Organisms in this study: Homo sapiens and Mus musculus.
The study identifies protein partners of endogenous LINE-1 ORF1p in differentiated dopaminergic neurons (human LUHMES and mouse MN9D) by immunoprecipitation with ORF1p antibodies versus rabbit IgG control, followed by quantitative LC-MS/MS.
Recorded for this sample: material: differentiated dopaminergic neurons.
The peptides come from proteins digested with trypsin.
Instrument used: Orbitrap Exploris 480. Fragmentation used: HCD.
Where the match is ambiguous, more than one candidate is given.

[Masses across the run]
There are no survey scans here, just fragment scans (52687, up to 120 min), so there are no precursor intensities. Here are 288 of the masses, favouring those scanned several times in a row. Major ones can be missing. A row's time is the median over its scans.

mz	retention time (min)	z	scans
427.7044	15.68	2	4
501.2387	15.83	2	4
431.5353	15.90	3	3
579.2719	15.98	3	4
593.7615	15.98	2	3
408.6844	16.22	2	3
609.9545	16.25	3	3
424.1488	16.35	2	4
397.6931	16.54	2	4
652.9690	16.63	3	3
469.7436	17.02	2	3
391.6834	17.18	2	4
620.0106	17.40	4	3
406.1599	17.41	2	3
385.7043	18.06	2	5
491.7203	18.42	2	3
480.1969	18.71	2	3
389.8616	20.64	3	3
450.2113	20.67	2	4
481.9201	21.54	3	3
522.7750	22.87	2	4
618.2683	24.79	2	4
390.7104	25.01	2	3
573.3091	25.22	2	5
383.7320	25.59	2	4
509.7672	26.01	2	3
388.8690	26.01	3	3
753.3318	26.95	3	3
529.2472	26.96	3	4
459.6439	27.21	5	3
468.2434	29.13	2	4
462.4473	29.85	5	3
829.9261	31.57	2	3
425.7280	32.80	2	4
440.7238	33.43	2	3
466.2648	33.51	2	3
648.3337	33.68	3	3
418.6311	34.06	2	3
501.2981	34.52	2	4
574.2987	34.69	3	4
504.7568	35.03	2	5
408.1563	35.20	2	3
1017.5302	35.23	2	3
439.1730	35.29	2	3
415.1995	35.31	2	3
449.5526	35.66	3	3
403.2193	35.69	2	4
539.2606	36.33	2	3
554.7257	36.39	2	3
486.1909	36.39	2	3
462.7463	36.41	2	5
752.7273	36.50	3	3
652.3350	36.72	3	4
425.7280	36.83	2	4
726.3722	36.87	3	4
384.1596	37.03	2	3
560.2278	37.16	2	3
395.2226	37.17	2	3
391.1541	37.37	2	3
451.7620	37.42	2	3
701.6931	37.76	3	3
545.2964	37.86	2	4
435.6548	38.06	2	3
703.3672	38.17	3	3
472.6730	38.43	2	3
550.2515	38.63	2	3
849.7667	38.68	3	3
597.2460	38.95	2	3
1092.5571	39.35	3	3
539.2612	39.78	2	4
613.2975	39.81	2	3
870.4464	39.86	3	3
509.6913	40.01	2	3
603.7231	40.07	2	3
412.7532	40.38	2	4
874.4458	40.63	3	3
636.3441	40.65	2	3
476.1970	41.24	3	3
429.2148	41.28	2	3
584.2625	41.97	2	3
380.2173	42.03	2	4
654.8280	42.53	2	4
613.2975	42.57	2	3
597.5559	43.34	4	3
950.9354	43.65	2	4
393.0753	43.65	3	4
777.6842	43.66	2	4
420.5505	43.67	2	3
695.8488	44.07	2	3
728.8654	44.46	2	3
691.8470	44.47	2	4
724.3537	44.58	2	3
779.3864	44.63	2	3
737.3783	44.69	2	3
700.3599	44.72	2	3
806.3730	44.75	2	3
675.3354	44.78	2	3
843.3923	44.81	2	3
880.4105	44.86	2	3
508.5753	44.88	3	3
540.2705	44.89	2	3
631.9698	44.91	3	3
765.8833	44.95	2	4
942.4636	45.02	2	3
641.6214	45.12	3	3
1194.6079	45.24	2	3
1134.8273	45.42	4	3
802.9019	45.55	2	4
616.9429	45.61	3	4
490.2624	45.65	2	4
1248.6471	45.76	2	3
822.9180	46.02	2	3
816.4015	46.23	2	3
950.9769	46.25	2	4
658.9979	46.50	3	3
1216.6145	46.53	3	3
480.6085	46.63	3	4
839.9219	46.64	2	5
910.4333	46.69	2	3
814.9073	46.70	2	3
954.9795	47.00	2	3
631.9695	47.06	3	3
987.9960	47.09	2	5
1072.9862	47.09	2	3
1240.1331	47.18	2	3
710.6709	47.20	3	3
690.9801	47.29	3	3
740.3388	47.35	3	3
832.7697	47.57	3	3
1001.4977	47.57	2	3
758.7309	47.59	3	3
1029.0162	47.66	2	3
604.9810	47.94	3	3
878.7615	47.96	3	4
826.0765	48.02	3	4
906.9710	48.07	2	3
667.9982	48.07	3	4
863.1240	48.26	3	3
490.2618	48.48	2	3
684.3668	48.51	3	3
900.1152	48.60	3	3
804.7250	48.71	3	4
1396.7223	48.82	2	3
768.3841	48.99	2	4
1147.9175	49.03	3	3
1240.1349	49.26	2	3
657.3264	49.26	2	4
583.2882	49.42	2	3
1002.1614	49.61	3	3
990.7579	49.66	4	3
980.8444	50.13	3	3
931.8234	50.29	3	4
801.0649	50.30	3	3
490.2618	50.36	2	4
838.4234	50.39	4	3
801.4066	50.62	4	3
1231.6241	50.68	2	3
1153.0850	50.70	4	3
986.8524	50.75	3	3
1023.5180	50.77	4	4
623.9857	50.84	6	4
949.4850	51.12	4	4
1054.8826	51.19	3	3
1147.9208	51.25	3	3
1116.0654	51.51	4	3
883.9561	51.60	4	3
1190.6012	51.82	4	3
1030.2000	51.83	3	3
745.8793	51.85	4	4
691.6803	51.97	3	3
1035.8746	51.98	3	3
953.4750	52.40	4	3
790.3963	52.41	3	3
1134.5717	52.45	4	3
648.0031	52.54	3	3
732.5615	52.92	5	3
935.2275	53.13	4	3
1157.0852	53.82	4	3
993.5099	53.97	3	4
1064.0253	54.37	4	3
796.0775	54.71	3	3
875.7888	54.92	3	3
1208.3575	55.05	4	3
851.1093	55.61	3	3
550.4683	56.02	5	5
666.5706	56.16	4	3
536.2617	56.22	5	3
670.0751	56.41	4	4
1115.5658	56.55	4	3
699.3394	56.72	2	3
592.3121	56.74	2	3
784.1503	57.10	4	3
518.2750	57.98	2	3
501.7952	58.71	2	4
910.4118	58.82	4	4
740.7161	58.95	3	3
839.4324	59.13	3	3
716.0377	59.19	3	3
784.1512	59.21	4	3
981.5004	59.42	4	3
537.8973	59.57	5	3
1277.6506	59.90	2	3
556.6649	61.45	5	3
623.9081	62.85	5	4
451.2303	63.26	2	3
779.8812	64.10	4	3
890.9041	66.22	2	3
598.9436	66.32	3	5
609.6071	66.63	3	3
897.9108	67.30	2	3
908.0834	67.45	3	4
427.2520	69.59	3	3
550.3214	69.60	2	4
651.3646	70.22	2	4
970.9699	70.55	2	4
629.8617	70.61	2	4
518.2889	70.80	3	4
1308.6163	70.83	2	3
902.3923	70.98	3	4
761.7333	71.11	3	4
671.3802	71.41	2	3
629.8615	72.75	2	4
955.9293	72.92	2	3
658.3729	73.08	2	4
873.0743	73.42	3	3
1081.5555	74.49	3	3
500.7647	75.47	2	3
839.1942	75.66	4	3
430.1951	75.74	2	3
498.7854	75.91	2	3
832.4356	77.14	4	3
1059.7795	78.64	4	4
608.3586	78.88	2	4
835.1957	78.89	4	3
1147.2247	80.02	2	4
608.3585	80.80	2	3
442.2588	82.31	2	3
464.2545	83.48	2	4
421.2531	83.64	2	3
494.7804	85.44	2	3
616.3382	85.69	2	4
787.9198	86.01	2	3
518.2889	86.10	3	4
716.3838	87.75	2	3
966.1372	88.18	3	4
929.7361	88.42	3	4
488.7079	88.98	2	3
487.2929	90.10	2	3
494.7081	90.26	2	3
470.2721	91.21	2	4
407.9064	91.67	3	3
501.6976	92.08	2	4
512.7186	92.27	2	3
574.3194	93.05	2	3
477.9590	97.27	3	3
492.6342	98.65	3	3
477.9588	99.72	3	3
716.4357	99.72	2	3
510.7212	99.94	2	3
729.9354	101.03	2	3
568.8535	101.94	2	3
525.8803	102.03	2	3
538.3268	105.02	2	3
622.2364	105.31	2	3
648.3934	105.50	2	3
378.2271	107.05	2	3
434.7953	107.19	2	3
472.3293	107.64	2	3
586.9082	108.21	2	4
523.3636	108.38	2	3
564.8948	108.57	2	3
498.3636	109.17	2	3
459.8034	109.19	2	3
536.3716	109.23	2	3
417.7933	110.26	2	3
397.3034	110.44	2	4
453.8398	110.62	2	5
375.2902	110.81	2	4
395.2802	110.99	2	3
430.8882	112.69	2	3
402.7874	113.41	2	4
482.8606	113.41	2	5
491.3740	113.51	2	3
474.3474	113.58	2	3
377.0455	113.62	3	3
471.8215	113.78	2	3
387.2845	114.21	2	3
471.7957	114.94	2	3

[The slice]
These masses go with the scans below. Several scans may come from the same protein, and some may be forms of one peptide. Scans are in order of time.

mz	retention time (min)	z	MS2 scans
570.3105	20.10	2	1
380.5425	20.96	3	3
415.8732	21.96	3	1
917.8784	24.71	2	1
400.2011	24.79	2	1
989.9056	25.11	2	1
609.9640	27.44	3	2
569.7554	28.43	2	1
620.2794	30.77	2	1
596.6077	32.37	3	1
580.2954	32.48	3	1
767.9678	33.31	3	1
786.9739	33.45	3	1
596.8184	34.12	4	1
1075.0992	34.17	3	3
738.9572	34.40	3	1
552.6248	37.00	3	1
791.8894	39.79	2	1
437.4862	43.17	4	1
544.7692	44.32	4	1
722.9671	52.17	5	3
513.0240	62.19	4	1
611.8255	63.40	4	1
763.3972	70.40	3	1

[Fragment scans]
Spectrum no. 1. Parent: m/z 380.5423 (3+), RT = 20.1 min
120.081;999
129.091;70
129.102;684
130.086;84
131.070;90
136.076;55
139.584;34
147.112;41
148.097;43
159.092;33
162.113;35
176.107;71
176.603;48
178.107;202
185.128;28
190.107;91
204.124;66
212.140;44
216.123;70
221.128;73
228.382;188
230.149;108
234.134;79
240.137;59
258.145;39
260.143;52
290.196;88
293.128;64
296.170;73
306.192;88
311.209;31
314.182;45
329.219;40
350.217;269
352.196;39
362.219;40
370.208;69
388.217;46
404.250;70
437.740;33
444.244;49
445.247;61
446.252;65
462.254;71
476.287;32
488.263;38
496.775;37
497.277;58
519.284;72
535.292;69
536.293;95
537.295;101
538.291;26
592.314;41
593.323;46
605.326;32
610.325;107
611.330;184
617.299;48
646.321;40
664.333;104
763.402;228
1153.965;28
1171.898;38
Assignment: FTKVEMKEK
ID confidence: 0.99
Other contenders: none
Protein: LINE-1 retrotransposable element ORF1 protein (L1RE1, Q9UN81)
Labelled peaks: 147.112 y1, 404.250 y3, 535.292 y4, 664.333 y5, 763.402 y6, 446.252 y7++, 496.775 y8++, 476.287 b4, 605.326 b5, 129.102 y1-H2O, 130.086 y1-NH3, 258.145 y2-H2O, 646.321 y5-H2O, 437.740 y7-NH3++, 488.263 y8-NH3++, 221.128 a2, 311.209 int TKV-H2O, 329.219 int TKV, 120.081 imm. F

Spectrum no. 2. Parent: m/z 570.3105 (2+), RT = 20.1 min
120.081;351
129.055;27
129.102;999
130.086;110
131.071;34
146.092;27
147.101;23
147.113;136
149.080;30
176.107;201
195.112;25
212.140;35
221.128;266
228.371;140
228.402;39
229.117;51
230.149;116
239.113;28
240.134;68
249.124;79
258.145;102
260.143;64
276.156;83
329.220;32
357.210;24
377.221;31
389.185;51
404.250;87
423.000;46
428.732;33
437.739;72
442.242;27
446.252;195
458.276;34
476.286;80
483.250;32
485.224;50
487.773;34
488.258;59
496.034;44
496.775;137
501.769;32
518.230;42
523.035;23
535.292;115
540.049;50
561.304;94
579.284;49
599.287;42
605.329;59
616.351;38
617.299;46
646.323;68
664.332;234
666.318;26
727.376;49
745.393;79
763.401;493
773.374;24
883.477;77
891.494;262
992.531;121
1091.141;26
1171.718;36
Same neutral mass as scan 1, in a different charge state and at about the same time. The peaks in common include that scan's b5, y1, y3, y4, y5, y6, y7++ and y8++.
Assignment: FTKVEMKEK
ID confidence: 0.99
Other contenders: none
Protein: LINE-1 retrotransposable element ORF1 protein (L1RE1, Q9UN81)
Labelled peaks: 147.113 y1, 276.156 y2, 404.250 y3, 535.292 y4, 664.332 y5, 763.401 y6, 891.494 y7, 446.252 y7++, 496.775 y8++, 249.124 b2, 377.221 b3, 476.286 b4, 605.329 b5, 129.102 y1-H2O, 130.086 y1-NH3, 258.145 y2-H2O, 646.323 y5-H2O, 745.393 y6-H2O, 437.739 y7-NH3++, 487.773 y8-H2O++, 458.276 b4-H2O, 221.128 a2, 561.304 precursor-H2O++, 212.140 int TK-H2O, 229.117 int VE, 230.149 int TK, 260.143 int MK, 329.220 int TKV, 357.210 int KVE, 389.185 int EMK, 518.230 int EMKE, 120.081 imm. F

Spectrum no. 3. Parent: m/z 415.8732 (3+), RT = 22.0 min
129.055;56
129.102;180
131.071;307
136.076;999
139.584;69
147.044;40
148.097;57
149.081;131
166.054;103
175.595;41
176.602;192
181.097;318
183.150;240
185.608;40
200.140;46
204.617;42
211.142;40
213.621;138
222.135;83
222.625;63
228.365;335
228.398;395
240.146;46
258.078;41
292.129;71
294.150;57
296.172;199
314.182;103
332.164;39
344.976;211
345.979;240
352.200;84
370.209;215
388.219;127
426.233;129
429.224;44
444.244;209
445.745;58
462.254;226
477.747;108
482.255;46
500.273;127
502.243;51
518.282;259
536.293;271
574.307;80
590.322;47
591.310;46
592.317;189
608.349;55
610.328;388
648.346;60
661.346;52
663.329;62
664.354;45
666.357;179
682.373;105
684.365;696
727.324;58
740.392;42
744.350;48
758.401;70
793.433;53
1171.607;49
Assignment: YQPLQNHAKM(+15.99)
ID confidence: 0.99
Other contenders: none
Protein: LINE-1 retrotransposable element ORF1 protein (L1RE1, Q9UN81)
Labelled peaks: 166.054 y1, 294.150 y2, 502.243 y4, 744.350 y6, 429.224 y7++, 477.747 y8++, 292.129 b2, 727.324 y6-NH3, 793.433 y7-CH4SO, 445.745 y8-CH4SO++, 136.076 imm. Y

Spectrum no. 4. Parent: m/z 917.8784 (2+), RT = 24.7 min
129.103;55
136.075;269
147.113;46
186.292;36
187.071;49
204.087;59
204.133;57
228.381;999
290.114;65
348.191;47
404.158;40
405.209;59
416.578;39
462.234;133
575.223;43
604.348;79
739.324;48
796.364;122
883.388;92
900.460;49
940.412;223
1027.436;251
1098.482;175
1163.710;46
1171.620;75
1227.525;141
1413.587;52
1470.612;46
Assignment: GSYGGGEEASGSGGGYGGGSGK
ID confidence: 0.99
Other contenders: none
Protein: Keratin, type I cytoskeletal 9 (KRT9, P35527) (or a close relative), a common contaminant
Labelled peaks: 147.113 y1, 204.133 y2, 348.191 y4, 405.209 y5, 462.234 y6, 796.364 y10, 883.388 y11, 940.412 y12, 1027.436 y13, 1098.482 y14, 1227.525 y15, 1413.587 y17, 1470.612 y18, 129.103 y1-H2O, 290.114 b3-H2O, 404.158 b5-H2O, 187.071 int GE, 136.075 imm. Y

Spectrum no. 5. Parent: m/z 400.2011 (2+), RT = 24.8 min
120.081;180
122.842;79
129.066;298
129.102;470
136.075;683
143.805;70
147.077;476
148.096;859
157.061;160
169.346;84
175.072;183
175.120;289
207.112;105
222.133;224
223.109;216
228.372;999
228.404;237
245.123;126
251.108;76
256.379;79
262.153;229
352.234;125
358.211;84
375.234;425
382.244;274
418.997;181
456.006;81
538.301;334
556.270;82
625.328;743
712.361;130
Assignment: SSSYSIR
ID confidence: 0.98
Other contenders: none
Protein: Zinc finger protein 318 (Znf318, Q99PP2, Mus musculus)
Labelled peaks: 175.120 y1, 375.234 y3, 538.301 y4, 625.328 y5, 712.361 y6, 175.072 b2, 358.211 y3-NH3, 157.061 b2-H2O, 147.077 a2, 136.075 imm. Y

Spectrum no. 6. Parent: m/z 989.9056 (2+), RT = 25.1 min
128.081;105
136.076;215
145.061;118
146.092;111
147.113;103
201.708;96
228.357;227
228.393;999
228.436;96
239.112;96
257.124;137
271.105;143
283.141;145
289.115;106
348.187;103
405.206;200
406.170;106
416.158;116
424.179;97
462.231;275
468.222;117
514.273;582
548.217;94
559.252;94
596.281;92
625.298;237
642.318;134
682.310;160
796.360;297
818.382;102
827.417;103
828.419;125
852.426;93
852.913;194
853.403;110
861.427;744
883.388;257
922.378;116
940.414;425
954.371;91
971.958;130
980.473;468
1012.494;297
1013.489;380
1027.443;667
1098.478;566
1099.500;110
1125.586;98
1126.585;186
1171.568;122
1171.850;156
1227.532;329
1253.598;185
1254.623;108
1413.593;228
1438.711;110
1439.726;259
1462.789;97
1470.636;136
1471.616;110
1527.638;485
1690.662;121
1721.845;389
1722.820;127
Compared with scan 4, this peptide measures about 144.05 Da heavier. The peaks in common include that scan's y10, y11, y12, y13, y14, y15, y17 and y18.
Assignment: SGGSYGGGEEASGSGGGYGGGSGK
ID confidence: 0.99
Other contenders: none
Protein: Keratin, type I cytoskeletal 9 (KRT9, P35527) (or a close relative), a common contaminant
Labelled peaks: 147.113 y1, 348.187 y4, 405.206 y5, 462.231 y6, 625.298 y7, 682.310 y8, 796.360 y10, 883.388 y11, 940.414 y12, 1027.443 y13, 1098.478 y14, 1227.532 y15, 1413.593 y17, 1470.636 y18, 1527.638 y19, 1690.662 y20, 145.061 b2, 289.115 b4, 271.105 b4-H2O, 548.217 b7-H2O, 136.076 imm. Y

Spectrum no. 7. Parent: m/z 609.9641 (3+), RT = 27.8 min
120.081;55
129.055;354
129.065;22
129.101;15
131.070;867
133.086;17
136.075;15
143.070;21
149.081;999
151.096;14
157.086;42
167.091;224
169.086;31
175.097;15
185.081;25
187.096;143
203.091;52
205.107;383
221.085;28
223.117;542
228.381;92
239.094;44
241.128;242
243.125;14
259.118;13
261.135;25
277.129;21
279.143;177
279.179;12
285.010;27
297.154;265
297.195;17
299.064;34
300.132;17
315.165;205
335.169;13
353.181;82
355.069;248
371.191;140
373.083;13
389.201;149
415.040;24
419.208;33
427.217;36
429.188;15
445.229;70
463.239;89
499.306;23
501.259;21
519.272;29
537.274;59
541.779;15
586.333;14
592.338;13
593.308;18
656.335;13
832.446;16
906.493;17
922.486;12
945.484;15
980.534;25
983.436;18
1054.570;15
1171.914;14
Assignment: AGAGM(+15.99)ITQHSSNASPINR
ID confidence: 0.90
Other contenders: none
Protein: SAFB-like transcription modulator (SLTM, Q9NWH9)
Labelled peaks: 499.306 y4, 586.333 y5, 945.484 y9, 541.779 y10++, 656.335 y12++, 129.065 b2

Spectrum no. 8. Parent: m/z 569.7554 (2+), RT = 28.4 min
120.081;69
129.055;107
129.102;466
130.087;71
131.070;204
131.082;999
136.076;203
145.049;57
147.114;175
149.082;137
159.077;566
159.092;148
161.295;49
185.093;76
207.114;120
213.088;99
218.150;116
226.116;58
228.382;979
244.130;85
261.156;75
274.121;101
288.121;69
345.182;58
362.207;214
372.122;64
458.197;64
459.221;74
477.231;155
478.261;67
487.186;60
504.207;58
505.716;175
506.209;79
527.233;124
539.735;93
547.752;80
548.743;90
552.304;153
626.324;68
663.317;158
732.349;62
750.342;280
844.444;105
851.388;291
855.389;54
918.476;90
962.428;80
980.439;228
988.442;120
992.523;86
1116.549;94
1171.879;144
Assignment: SAETSWDTNK
ID confidence: 0.99
Other contenders: none
Protein: Keratin 10 (Krt10, A0A1B0GSR7, Mus musculus) (or a close relative), a common contaminant
Labelled peaks: 147.114 y1, 261.156 y2, 362.207 y3, 477.231 y4, 663.317 y5, 750.342 y6, 851.388 y7, 980.439 y8, 159.077 b2, 288.121 b3, 129.102 y1-H2O, 130.087 y1-NH3, 244.130 y2-NH3, 345.182 y3-NH3, 459.221 y4-H2O, 962.428 y8-H2O, 131.082 a2, 274.121 int SW, 159.092 imm. W

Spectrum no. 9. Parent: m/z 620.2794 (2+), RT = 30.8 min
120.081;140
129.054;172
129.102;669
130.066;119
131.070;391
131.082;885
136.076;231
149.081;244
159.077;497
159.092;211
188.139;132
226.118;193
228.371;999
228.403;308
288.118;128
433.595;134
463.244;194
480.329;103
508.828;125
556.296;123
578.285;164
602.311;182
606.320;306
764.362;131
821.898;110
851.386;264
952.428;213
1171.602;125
Compared with scan 8, the neutral mass is about 101.05 Da heavier. Recurring here: scan 8's b2 and b3. Moved by the same mass: that scan's y3 to 463.244 (y4 here), y4 to 578.285 (y5 here), y5 to 764.362 (y6 here), y6 to 851.386 (y7 here), y7 to 952.428 (y8 here).
Assignment: SAETSWDTNKT
ID confidence: 0.99
Other contenders: none
Protein: Keratin 10 (Krt10, A0A1B0GSR7, Mus musculus) (or a close relative), a common contaminant
Labelled peaks: 463.244 y4, 578.285 y5, 764.362 y6, 851.386 y7, 952.428 y8, 159.077 b2, 288.118 b3, 131.082 a2, 159.092 imm. W

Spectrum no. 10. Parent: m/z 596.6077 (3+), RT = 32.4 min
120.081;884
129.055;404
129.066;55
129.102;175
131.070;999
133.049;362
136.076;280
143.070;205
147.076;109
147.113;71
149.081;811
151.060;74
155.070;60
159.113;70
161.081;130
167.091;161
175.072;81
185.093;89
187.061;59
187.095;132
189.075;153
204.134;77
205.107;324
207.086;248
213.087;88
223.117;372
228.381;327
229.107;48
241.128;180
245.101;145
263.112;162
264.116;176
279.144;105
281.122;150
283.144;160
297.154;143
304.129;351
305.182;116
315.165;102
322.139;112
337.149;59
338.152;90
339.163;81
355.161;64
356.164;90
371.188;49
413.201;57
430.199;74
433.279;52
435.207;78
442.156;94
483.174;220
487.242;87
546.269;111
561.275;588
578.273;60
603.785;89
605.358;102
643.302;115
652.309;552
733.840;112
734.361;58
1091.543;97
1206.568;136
Assignment: SSFYPDGGDQETAKTGK
ID confidence: 0.99
Other contenders: none
Protein: Bcl-2-associated transcription factor 1 (BCLAF1, Q9NYF8)
Labelled peaks: 147.113 y1, 204.134 y2, 305.182 y3, 433.279 y4, 605.358 y6, 1091.543 y11, 546.269 y11++, 1206.568 y12, 603.785 y12++, 652.309 y13++, 733.840 y14++, 175.072 b2, 322.139 b3, 129.102 y1-H2O, 643.302 y13-H2O++, 304.129 b3-H2O, 147.076 a2, 442.156 int PDGGD, 120.081 imm. F, 136.076 imm. Y

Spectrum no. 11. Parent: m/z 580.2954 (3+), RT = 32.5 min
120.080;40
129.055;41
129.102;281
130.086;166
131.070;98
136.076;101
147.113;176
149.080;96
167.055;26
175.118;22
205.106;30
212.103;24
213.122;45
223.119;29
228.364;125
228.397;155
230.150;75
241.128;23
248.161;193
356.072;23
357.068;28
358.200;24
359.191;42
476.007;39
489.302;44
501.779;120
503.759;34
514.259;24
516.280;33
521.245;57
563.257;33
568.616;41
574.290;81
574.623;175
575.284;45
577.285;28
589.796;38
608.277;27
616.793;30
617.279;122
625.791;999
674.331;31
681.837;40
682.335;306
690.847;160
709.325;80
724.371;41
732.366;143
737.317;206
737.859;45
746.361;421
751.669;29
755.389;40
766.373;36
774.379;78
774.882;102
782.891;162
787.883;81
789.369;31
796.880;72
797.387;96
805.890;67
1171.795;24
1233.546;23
Assignment: RSNYSELREDIQTK
ID confidence: 0.99
Other contenders: none
Protein: LINE-1 retrotransposable element ORF1 protein (L1RE1, Q9UN81)
Labelled peaks: 147.113 y1, 248.161 y2, 489.302 y4, 501.779 y8++, 521.245 b4, 608.277 b5, 737.317 b6, 503.759 b8++, 625.791 b10++, 682.335 b11++, 746.361 b12++, 796.880 b13++, 129.102 y1-H2O, 130.086 y1-NH3, 230.150 y2-H2O, 359.191 y3-NH3, 782.891 y13-H2O++, 1233.546 b10-NH3, 616.793 b10-H2O++, 617.279 b10-NH3++, 787.883 b13-H2O++, 709.325 a6, 574.290 precursor-H2O+++, 574.623 precursor-NH3+++, 514.259 int LRED, 136.076 imm. Y, 797.387 b13++ isotope

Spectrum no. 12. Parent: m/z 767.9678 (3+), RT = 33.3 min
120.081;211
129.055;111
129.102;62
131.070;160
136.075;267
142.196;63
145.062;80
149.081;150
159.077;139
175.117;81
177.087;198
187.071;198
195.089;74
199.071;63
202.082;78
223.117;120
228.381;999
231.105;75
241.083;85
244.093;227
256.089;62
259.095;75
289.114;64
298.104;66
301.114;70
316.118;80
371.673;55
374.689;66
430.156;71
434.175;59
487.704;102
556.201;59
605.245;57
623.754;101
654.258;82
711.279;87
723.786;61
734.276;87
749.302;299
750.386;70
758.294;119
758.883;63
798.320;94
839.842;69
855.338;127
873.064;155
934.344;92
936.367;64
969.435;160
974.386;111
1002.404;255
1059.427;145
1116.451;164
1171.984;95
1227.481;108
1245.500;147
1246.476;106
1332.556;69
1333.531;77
Assignment: GGSGGSHGGGSGFGGESGGSYGGGEEAS
ID confidence: 0.90
Other contenders: none
Protein: Keratin, type I cytoskeletal 9 (KRT9, P35527) (or a close relative), a common contaminant
Labelled peaks: 177.087 y2, 202.082 b3, 654.258 b9, 711.279 b10, 798.320 b11, 855.338 b12, 1002.404 b13, 1059.427 b14, 1116.451 b15, 1245.500 b16, 723.786 b19++, 159.077 y2-H2O, 1227.481 b16-H2O, 758.294 b20-H2O++, 839.842 b21-H2O++, 244.093 int GGE, 289.114 int SGGS, 301.114 int GGGE, 120.081 imm. F, 136.075 imm. Y

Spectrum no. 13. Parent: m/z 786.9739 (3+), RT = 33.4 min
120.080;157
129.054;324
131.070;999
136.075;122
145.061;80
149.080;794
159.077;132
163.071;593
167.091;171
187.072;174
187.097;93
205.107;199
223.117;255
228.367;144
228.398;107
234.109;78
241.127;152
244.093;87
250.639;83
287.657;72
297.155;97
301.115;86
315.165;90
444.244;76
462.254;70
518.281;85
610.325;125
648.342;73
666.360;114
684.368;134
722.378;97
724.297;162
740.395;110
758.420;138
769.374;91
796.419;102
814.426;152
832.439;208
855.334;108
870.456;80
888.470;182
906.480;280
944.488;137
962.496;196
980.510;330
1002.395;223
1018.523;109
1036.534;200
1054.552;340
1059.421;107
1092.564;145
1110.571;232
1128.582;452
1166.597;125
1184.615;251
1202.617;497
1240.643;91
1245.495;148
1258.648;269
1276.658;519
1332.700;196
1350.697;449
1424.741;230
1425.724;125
Relative to scan 12, this peptide measures about 57.02 Da heavier. Shared peaks include that scan's b12, b13, b14 and b16. Moved by the same mass: scan 12's y2 to 234.109 (y3 here).
Assignment: GGSGGSHGGGSGFGGESGGSYGGGEEASG
ID confidence: 0.60
Other contenders: none
Protein: Keratin, type I cytoskeletal 9 (KRT9, P35527) (or a close relative), a common contaminant, if the peptide is right
Labelled peaks: 163.071 y2, 234.109 y3, 855.334 b12, 1002.395 b13, 1059.421 b14, 1245.495 b16, 145.061 y2-H2O, 120.080 imm. F, 136.075 imm. Y

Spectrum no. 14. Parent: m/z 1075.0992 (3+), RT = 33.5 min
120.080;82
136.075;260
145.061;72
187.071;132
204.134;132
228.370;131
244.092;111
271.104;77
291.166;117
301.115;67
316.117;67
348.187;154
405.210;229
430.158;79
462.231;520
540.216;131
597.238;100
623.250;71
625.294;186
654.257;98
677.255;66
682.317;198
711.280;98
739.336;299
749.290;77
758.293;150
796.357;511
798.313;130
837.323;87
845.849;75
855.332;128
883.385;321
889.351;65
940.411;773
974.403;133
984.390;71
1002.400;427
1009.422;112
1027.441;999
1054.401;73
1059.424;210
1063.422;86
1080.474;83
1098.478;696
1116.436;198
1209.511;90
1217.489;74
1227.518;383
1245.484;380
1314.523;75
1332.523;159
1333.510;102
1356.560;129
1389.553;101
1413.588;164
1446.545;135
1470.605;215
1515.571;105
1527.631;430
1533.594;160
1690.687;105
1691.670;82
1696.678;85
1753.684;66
Against scan 12, this peptide measures about 921.39 Da heavier. Shared peaks include scan 12's b9, b10, b11, b12, b13, b14, b15 and b16. Moved by the same mass: scan 12's y2 to 1098.478 (y14 here).
Assignment: GGSGGSHGGGSGFGGESGGSYGGGEEASGSGGGYGGGSGK
ID confidence: 0.99
Other contenders: none
Protein: Keratin, type I cytoskeletal 9 (KRT9, P35527) (or a close relative), a common contaminant
Labelled peaks: 204.134 y2, 291.166 y3, 348.187 y4, 405.210 y5, 462.231 y6, 625.294 y7, 682.317 y8, 739.336 y9, 796.357 y10, 883.385 y11, 940.411 y12, 1027.441 y13, 1098.478 y14, 1227.518 y15, 1356.560 y16, 1413.588 y17, 1470.605 y18, 1527.631 y19, 1690.687 y20, 845.849 y20++, 540.216 b7, 597.238 b8, 654.257 b9, 711.280 b10, 798.313 b11, 855.332 b12, 1002.400 b13, 1059.424 b14, 1116.436 b15, 1245.484 b16, 623.250 b16++, 1332.523 b17, 1389.553 b18, 1446.545 b19, 1533.594 b20, 1753.684 b22, 1009.422 y13-H2O, 1080.474 y14-H2O, 1209.511 y15-H2O, 837.323 b12-H2O, 984.390 b13-H2O, 1314.523 b17-H2O, 1515.571 b20-H2O, 758.293 b20-H2O++, 1054.401 b26-H2O++, 974.403 a13, 1217.489 a16, 145.061 int GS, 187.071 int GE, 244.092 int GGE, 301.115 int GGGE, 120.080 imm. F, 136.075 imm. Y

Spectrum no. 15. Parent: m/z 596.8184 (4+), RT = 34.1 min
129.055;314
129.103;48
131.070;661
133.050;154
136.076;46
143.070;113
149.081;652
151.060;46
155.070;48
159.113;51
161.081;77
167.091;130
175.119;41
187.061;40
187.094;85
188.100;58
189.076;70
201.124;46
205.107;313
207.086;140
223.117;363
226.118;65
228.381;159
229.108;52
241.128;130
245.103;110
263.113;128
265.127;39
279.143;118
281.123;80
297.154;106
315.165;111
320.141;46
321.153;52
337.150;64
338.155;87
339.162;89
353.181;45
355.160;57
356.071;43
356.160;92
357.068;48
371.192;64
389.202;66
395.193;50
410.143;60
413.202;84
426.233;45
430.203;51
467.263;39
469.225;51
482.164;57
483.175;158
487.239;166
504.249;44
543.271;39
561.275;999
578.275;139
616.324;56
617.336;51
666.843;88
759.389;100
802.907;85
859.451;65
Assignment: ISPQIQLSGQTEQTQKAGEGKR
ID confidence: 0.90
Other contenders: none
Protein: Cornulin (CRNN, Q9UBG3)
Labelled peaks: 175.119 y1, 617.336 y6, 616.324 y11++, 666.843 y12++, 759.389 y14++, 802.907 y15++, 859.451 y16++, 201.124 b2, 426.233 b4

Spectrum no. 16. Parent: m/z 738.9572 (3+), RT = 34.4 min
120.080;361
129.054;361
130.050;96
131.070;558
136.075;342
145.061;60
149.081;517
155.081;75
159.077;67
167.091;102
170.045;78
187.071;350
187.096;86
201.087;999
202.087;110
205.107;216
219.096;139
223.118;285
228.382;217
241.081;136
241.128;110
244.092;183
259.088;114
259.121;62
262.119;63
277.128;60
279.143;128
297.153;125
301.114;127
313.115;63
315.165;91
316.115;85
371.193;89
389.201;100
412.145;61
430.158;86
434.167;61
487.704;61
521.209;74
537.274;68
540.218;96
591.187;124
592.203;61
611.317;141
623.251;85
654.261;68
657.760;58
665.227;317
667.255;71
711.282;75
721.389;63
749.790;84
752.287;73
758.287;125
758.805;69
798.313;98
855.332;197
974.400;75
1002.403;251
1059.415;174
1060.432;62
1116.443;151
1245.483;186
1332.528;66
Relative to scan 12, the neutral mass is about 87.03 Da lighter. Recurring here: scan 12's b9, b10, b11, b12, b13, b14, b15 and b16.
Assignment: GGSGGSHGGGSGFGGESGGSYGGGEEA
ID confidence: 0.90
Other contenders: none
Protein: Keratin, type I cytoskeletal 9 (KRT9, P35527) (or a close relative), a common contaminant
Labelled peaks: 219.096 y2, 540.218 b7, 654.261 b9, 711.282 b10, 798.313 b11, 855.332 b12, 1002.403 b13, 1059.415 b14, 1116.443 b15, 1245.483 b16, 623.251 b16++, 1332.528 b17, 201.087 y2-H2O, 521.209 b14-H2O++, 657.760 b17-H2O++, 758.287 b20-H2O++, 244.092 int GGE, 262.119 int GFG, 301.114 int GGGE, 316.115 int GEE, 120.080 imm. F, 136.075 imm. Y, 202.087 y2-H2O isotope

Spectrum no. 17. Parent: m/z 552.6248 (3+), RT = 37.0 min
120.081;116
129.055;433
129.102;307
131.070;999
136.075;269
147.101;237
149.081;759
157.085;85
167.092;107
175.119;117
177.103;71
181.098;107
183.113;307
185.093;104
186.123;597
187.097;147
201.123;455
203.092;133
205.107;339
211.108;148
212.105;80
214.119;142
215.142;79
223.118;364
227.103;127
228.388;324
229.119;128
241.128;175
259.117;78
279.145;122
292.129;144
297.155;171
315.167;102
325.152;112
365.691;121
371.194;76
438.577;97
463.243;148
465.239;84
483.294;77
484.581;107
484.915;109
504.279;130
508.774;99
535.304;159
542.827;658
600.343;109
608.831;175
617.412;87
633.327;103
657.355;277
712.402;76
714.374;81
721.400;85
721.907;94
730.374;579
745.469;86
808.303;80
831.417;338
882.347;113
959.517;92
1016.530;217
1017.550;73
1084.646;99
Assignment: EVNPSLGKTPEEVTR
ID confidence: 0.99
Other contenders: none
Protein: Arginase-1 (ARG1, P05089)
Labelled peaks: 175.119 y1, 504.279 y4, 633.327 y5, 730.374 y6, 365.691 y6++, 831.417 y7, 959.517 y8, 1016.530 y9, 508.774 y9++, 608.831 y11++, 657.355 y12++, 438.577 y12+++, 714.374 y13++, 229.119 b2, 211.108 b2-H2O, 325.152 b3-H2O, 201.123 a2, 315.167 a3, 483.294 int PSLGK

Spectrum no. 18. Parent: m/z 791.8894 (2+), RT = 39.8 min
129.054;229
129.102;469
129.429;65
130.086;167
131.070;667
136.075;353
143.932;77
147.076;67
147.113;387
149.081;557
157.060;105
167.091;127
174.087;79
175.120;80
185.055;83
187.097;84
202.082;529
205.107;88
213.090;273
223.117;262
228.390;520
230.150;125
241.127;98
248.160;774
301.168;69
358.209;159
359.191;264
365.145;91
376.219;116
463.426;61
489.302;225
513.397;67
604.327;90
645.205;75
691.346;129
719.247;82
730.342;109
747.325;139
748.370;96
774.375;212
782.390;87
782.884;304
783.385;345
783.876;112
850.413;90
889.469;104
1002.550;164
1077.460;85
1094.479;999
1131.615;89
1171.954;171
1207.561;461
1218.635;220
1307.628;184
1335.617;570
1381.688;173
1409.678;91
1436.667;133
Compared with scan 11, this peptide measures about 156.10 Da lighter. The peaks in common include scan 11's y1, y2 and y4. Moved by the same mass: that scan's b4 to 365.145 (b3 here).
Assignment: SNYSELREDIQTK
ID confidence: 0.99
Other contenders: none
Protein: LINE-1 retrotransposable element ORF1 protein (L1RE1, Q9UN81)
Labelled peaks: 147.113 y1, 248.160 y2, 376.219 y3, 489.302 y4, 604.327 y5, 889.469 y7, 1002.550 y8, 1131.615 y9, 1218.635 y10, 1381.688 y11, 691.346 y11++, 748.370 y12++, 202.082 b2, 365.145 b3, 850.413 b7, 1094.479 b9, 1207.561 b10, 1335.617 b11, 1436.667 b12, 129.102 y1-H2O, 130.086 y1-NH3, 230.150 y2-H2O, 358.209 y3-H2O, 359.191 y3-NH3, 185.055 b2-NH3, 1077.460 b9-NH3, 174.087 a2, 1307.628 a11, 782.884 precursor-H2O++, 783.385 precursor-NH3++, 136.075 imm. Y

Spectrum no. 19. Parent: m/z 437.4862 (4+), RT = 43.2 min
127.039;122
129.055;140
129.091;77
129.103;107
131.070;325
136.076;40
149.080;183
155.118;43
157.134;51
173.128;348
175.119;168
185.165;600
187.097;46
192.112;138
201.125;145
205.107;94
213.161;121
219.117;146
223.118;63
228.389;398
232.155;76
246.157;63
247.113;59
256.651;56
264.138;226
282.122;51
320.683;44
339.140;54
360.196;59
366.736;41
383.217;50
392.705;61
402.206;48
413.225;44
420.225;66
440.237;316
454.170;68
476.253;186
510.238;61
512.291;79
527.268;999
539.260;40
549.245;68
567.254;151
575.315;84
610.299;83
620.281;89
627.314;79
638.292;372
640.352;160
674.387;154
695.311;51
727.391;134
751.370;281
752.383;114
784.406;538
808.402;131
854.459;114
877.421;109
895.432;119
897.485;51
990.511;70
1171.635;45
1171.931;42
Assignment: VLGGDHSLAIGSISGHAR
ID confidence: 0.99
Other contenders: none
Protein: Arginase-1 (ARG1, P05089)
Labelled peaks: 175.119 y1, 246.157 y2, 383.217 y3, 192.112 y3++, 440.237 y4, 527.268 y5, 264.138 y5++, 640.352 y6, 320.683 y6++, 727.391 y7, 784.406 y8, 392.705 y8++, 897.485 y9, 213.161 b2, 510.238 y5-NH3, 476.253 y10-NH3++, 185.165 a2, 173.128 int SL-CO, 201.125 int SL, 282.122 int SGH

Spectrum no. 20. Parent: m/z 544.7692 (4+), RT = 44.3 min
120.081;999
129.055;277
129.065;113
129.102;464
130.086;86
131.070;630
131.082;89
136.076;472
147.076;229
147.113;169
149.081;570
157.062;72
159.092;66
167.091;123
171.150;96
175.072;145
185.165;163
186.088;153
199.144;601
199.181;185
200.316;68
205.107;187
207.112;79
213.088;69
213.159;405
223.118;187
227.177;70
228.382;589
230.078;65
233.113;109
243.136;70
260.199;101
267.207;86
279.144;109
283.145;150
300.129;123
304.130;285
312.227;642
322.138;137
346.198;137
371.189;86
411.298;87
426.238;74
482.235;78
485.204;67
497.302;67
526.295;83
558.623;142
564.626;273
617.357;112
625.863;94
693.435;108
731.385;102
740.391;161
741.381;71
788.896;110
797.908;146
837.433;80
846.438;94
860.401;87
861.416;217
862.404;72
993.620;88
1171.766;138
Compared with scan 10, the neutral mass is about 388.25 Da heavier. Recurring here: that scan's b2, b3 and y1. Shifted by that mass, divided by the ion's charge: scan 10's y3 to 693.435 (y6 here), y6 to 993.620 (y9 here), y11++ to 740.391 (y14++ here), y12++ to 797.908 (y15++ here), y13++ to 846.438 (y16++ here).
Assignment: SSFYPDGGDQETAKTGKFLK
ID confidence: 0.99
Other contenders: none
Protein: Bcl-2-associated transcription factor 1 (BCLAF1, Q9NYF8)
Labelled peaks: 147.113 y1, 260.199 y2, 693.435 y6, 993.620 y9, 497.302 y9++, 625.863 y11++, 740.391 y14++, 797.908 y15++, 846.438 y16++, 564.626 y16+++, 175.072 b2, 322.138 b3, 485.204 b4, 129.102 y1-H2O, 130.086 y1-NH3, 617.357 y11-NH3++, 731.385 y14-H2O++, 788.896 y15-H2O++, 837.433 y16-H2O++, 157.062 b2-H2O, 304.130 b3-H2O, 147.076 a2, 230.078 int DGG, 120.081 imm. F, 136.076 imm. Y

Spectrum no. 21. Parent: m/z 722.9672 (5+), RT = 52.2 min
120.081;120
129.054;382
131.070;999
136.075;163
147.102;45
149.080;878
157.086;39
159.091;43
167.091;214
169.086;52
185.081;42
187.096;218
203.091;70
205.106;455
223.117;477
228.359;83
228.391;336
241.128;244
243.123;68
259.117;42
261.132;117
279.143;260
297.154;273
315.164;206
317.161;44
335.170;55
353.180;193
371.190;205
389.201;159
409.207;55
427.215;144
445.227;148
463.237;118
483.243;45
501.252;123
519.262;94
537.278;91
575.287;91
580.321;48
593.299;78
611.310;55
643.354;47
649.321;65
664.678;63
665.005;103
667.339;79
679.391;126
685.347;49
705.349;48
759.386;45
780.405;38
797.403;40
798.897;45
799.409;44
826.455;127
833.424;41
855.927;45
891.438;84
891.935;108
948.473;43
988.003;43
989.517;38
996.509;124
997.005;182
Assignment: not identified

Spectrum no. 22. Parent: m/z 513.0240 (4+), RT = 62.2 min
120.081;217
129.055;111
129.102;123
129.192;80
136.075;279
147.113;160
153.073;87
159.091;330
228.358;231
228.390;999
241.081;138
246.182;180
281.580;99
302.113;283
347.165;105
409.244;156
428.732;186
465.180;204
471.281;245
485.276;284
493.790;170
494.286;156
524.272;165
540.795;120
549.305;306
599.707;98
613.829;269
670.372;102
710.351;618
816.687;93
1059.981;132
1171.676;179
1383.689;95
Assignment: IKRNEQSLQEIWDYVK
ID confidence: 0.99
Other contenders: none
Protein: LINE-1 retrotransposable element ORF1 protein (L1RE1, Q9UN81)
Labelled peaks: 147.113 y1, 246.182 y2, 409.244 y3, 524.272 y4, 710.351 y5, 428.732 b7++, 485.276 b8++, 549.305 b9++, 613.829 b10++, 670.372 b11++, 129.102 y1-H2O, 347.165 y5-NH3++, 540.795 b9-NH3++, 302.113 int WD, 465.180 int WDY, 136.075 imm. Y, 159.091 imm. W

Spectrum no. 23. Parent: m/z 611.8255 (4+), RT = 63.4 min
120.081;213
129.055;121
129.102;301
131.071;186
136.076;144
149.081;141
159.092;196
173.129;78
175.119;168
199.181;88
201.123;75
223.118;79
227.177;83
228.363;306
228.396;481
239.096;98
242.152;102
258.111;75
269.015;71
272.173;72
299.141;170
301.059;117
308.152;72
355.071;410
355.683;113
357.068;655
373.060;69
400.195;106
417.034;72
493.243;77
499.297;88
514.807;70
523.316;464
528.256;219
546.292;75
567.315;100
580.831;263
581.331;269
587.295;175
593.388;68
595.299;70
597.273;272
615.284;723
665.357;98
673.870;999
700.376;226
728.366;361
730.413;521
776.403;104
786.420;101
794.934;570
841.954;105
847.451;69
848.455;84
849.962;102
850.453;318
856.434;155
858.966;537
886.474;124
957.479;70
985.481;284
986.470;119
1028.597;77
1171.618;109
Assignment: RNEQSLQEIWDYVKRPNLR
ID confidence: 0.99
Other contenders: none
Protein: LINE-1 retrotransposable element ORF1 protein (L1RE1, Q9UN81)
Labelled peaks: 175.119 y1, 499.297 y4, 523.316 y8++, 580.831 y9++, 673.870 y10++, 730.413 y11++, 794.934 y12++, 858.966 y13++, 400.195 b3, 528.256 b4, 615.284 b5, 308.152 b5++, 728.366 b6, 856.434 b7, 985.481 b8, 493.243 b8++, 1028.597 y8-NH3, 514.807 y8-NH3++, 665.357 y10-NH3++, 786.420 y12-NH3++, 849.962 y13-H2O++, 850.453 y13-NH3++, 597.273 b5-H2O, 299.141 b5-H2O++, 355.683 b6-H2O++, 587.295 a5, 700.376 a6, 957.479 a8, 173.129 int SL-CO, 201.123 int SL, 242.152 int LQ, 258.111 int EQ, 136.076 imm. Y, 159.092 imm. W, 581.331 y9++ isotope

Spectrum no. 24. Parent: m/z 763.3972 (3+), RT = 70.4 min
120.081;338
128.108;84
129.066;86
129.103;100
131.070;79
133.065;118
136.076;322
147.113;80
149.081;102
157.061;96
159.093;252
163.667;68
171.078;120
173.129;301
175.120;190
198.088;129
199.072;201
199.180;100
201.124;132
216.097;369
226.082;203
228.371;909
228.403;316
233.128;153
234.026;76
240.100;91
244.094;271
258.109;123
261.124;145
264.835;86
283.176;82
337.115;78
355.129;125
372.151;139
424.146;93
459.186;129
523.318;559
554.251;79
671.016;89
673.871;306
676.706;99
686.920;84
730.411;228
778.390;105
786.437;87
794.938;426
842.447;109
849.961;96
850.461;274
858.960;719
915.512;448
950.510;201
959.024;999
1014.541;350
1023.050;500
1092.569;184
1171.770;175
Relative to scan 23, the neutral mass is about 156.10 Da lighter. Recurring here: that scan's y1, y8++, y10++, y11++, y12++ and y13++. Moved by the same mass: scan 23's b3 to 244.094 (b2 here), b4 to 372.151 (b3 here), b5 to 459.186 (b4 here).
Assignment: NEQSLQEIWDYVKRPNLR
ID confidence: 0.99
Other contenders: none
Protein: LINE-1 retrotransposable element ORF1 protein (L1RE1, Q9UN81)
Labelled peaks: 175.120 y1, 523.318 y8++, 673.871 y10++, 730.411 y11++, 794.938 y12++, 858.960 y13++, 915.512 y14++, 959.024 y15++, 1023.050 y16++, 244.094 b2, 372.151 b3, 459.186 b4, 849.961 y13-H2O++, 850.461 y13-NH3++, 950.510 y15-NH3++, 1014.541 y16-NH3++, 226.082 b2-H2O, 355.129 b3-NH3, 554.251 b5-H2O, 216.097 a2, 173.129 int SL-CO, 201.124 int SL, 240.100 int EQ-H2O, 258.109 int EQ, 136.076 imm. Y, 159.093 imm. W

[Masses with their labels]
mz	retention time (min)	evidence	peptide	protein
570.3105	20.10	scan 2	FTKVEMKEK	L1RE1
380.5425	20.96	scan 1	FTKVEMKEK	L1RE1
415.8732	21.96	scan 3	YQPLQNHAKM(+15.99)	L1RE1
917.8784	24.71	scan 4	GSYGGGEEASGSGGGYGGGSGK	KRT9 (or a close relative), a contaminant
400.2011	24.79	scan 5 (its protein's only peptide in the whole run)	SSSYSIR	Znf318 (rests on one peptide)
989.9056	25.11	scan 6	SGGSYGGGEEASGSGGGYGGGSGK	KRT9 (or a close relative), a contaminant
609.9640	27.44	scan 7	AGAGM(+15.99)ITQHSSNASPINR	SLTM
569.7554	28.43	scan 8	SAETSWDTNK	Krt10 of Mus musculus (or a close relative), a contaminant
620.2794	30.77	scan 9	SAETSWDTNKT	Krt10 of Mus musculus (or a close relative), a contaminant
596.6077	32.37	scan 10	SSFYPDGGDQETAKTGK	BCLAF1
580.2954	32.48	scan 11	RSNYSELREDIQTK	L1RE1
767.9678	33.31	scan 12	GGSGGSHGGGSGFGGESGGSYGGGEEAS	KRT9 (or a close relative), a contaminant
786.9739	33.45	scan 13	GGSGGSHGGGSGFGGESGGSYGGGEEASG (uncertain)	KRT9 (or a close relative), a contaminant, if the peptide is right
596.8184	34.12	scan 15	ISPQIQLSGQTEQTQKAGEGKR	CRNN
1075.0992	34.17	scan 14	GGSGGSHGGGSGFGGESGGSYGGGEEASGSGGGYGGGSGK	KRT9 (or a close relative), a contaminant
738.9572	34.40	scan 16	GGSGGSHGGGSGFGGESGGSYGGGEEA	KRT9 (or a close relative), a contaminant
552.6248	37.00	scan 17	EVNPSLGKTPEEVTR	ARG1
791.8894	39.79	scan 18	SNYSELREDIQTK	L1RE1
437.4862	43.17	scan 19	VLGGDHSLAIGSISGHAR	ARG1
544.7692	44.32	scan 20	SSFYPDGGDQETAKTGKFLK	BCLAF1
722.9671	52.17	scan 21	unlabelled	-
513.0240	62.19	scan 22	IKRNEQSLQEIWDYVK	L1RE1
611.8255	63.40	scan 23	RNEQSLQEIWDYVKRPNLR	L1RE1
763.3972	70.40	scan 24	NEQSLQEIWDYVKRPNLR	L1RE1

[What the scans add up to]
- Scans 1, 2, 3, 11, 18, 22, 23 and 24: 7 peptides of LINE-1 retrotransposable element ORF1 protein (L1RE1, Q9UN81). These scans cover residues 49-62, 139-159, 221-229 and 329-338 of its 338 residues.
- Scans 4, 6, 12, 14 and 16: 5 peptides of Keratin, type I cytoskeletal 9 (KRT9, P35527), a common contaminant. These scans cover residues 580-619 of its 623 residues. Scan 13 may belong here too.
- Scans 8 and 9: 2 peptides of Keratin 10 (Krt10, A0A1B0GSR7, Mus musculus), a common contaminant. These scans cover residues 57-67 of its 97 residues.
- Scans 10 and 20: 2 peptides of Bcl-2-associated transcription factor 1 (BCLAF1, Q9NYF8). These scans cover residues 319-338 of its 920 residues.
- Scans 17 and 19: 2 peptides of Arginase-1 (ARG1, P05089). These scans cover residues 96-113 and 277-291 of its 322 residues.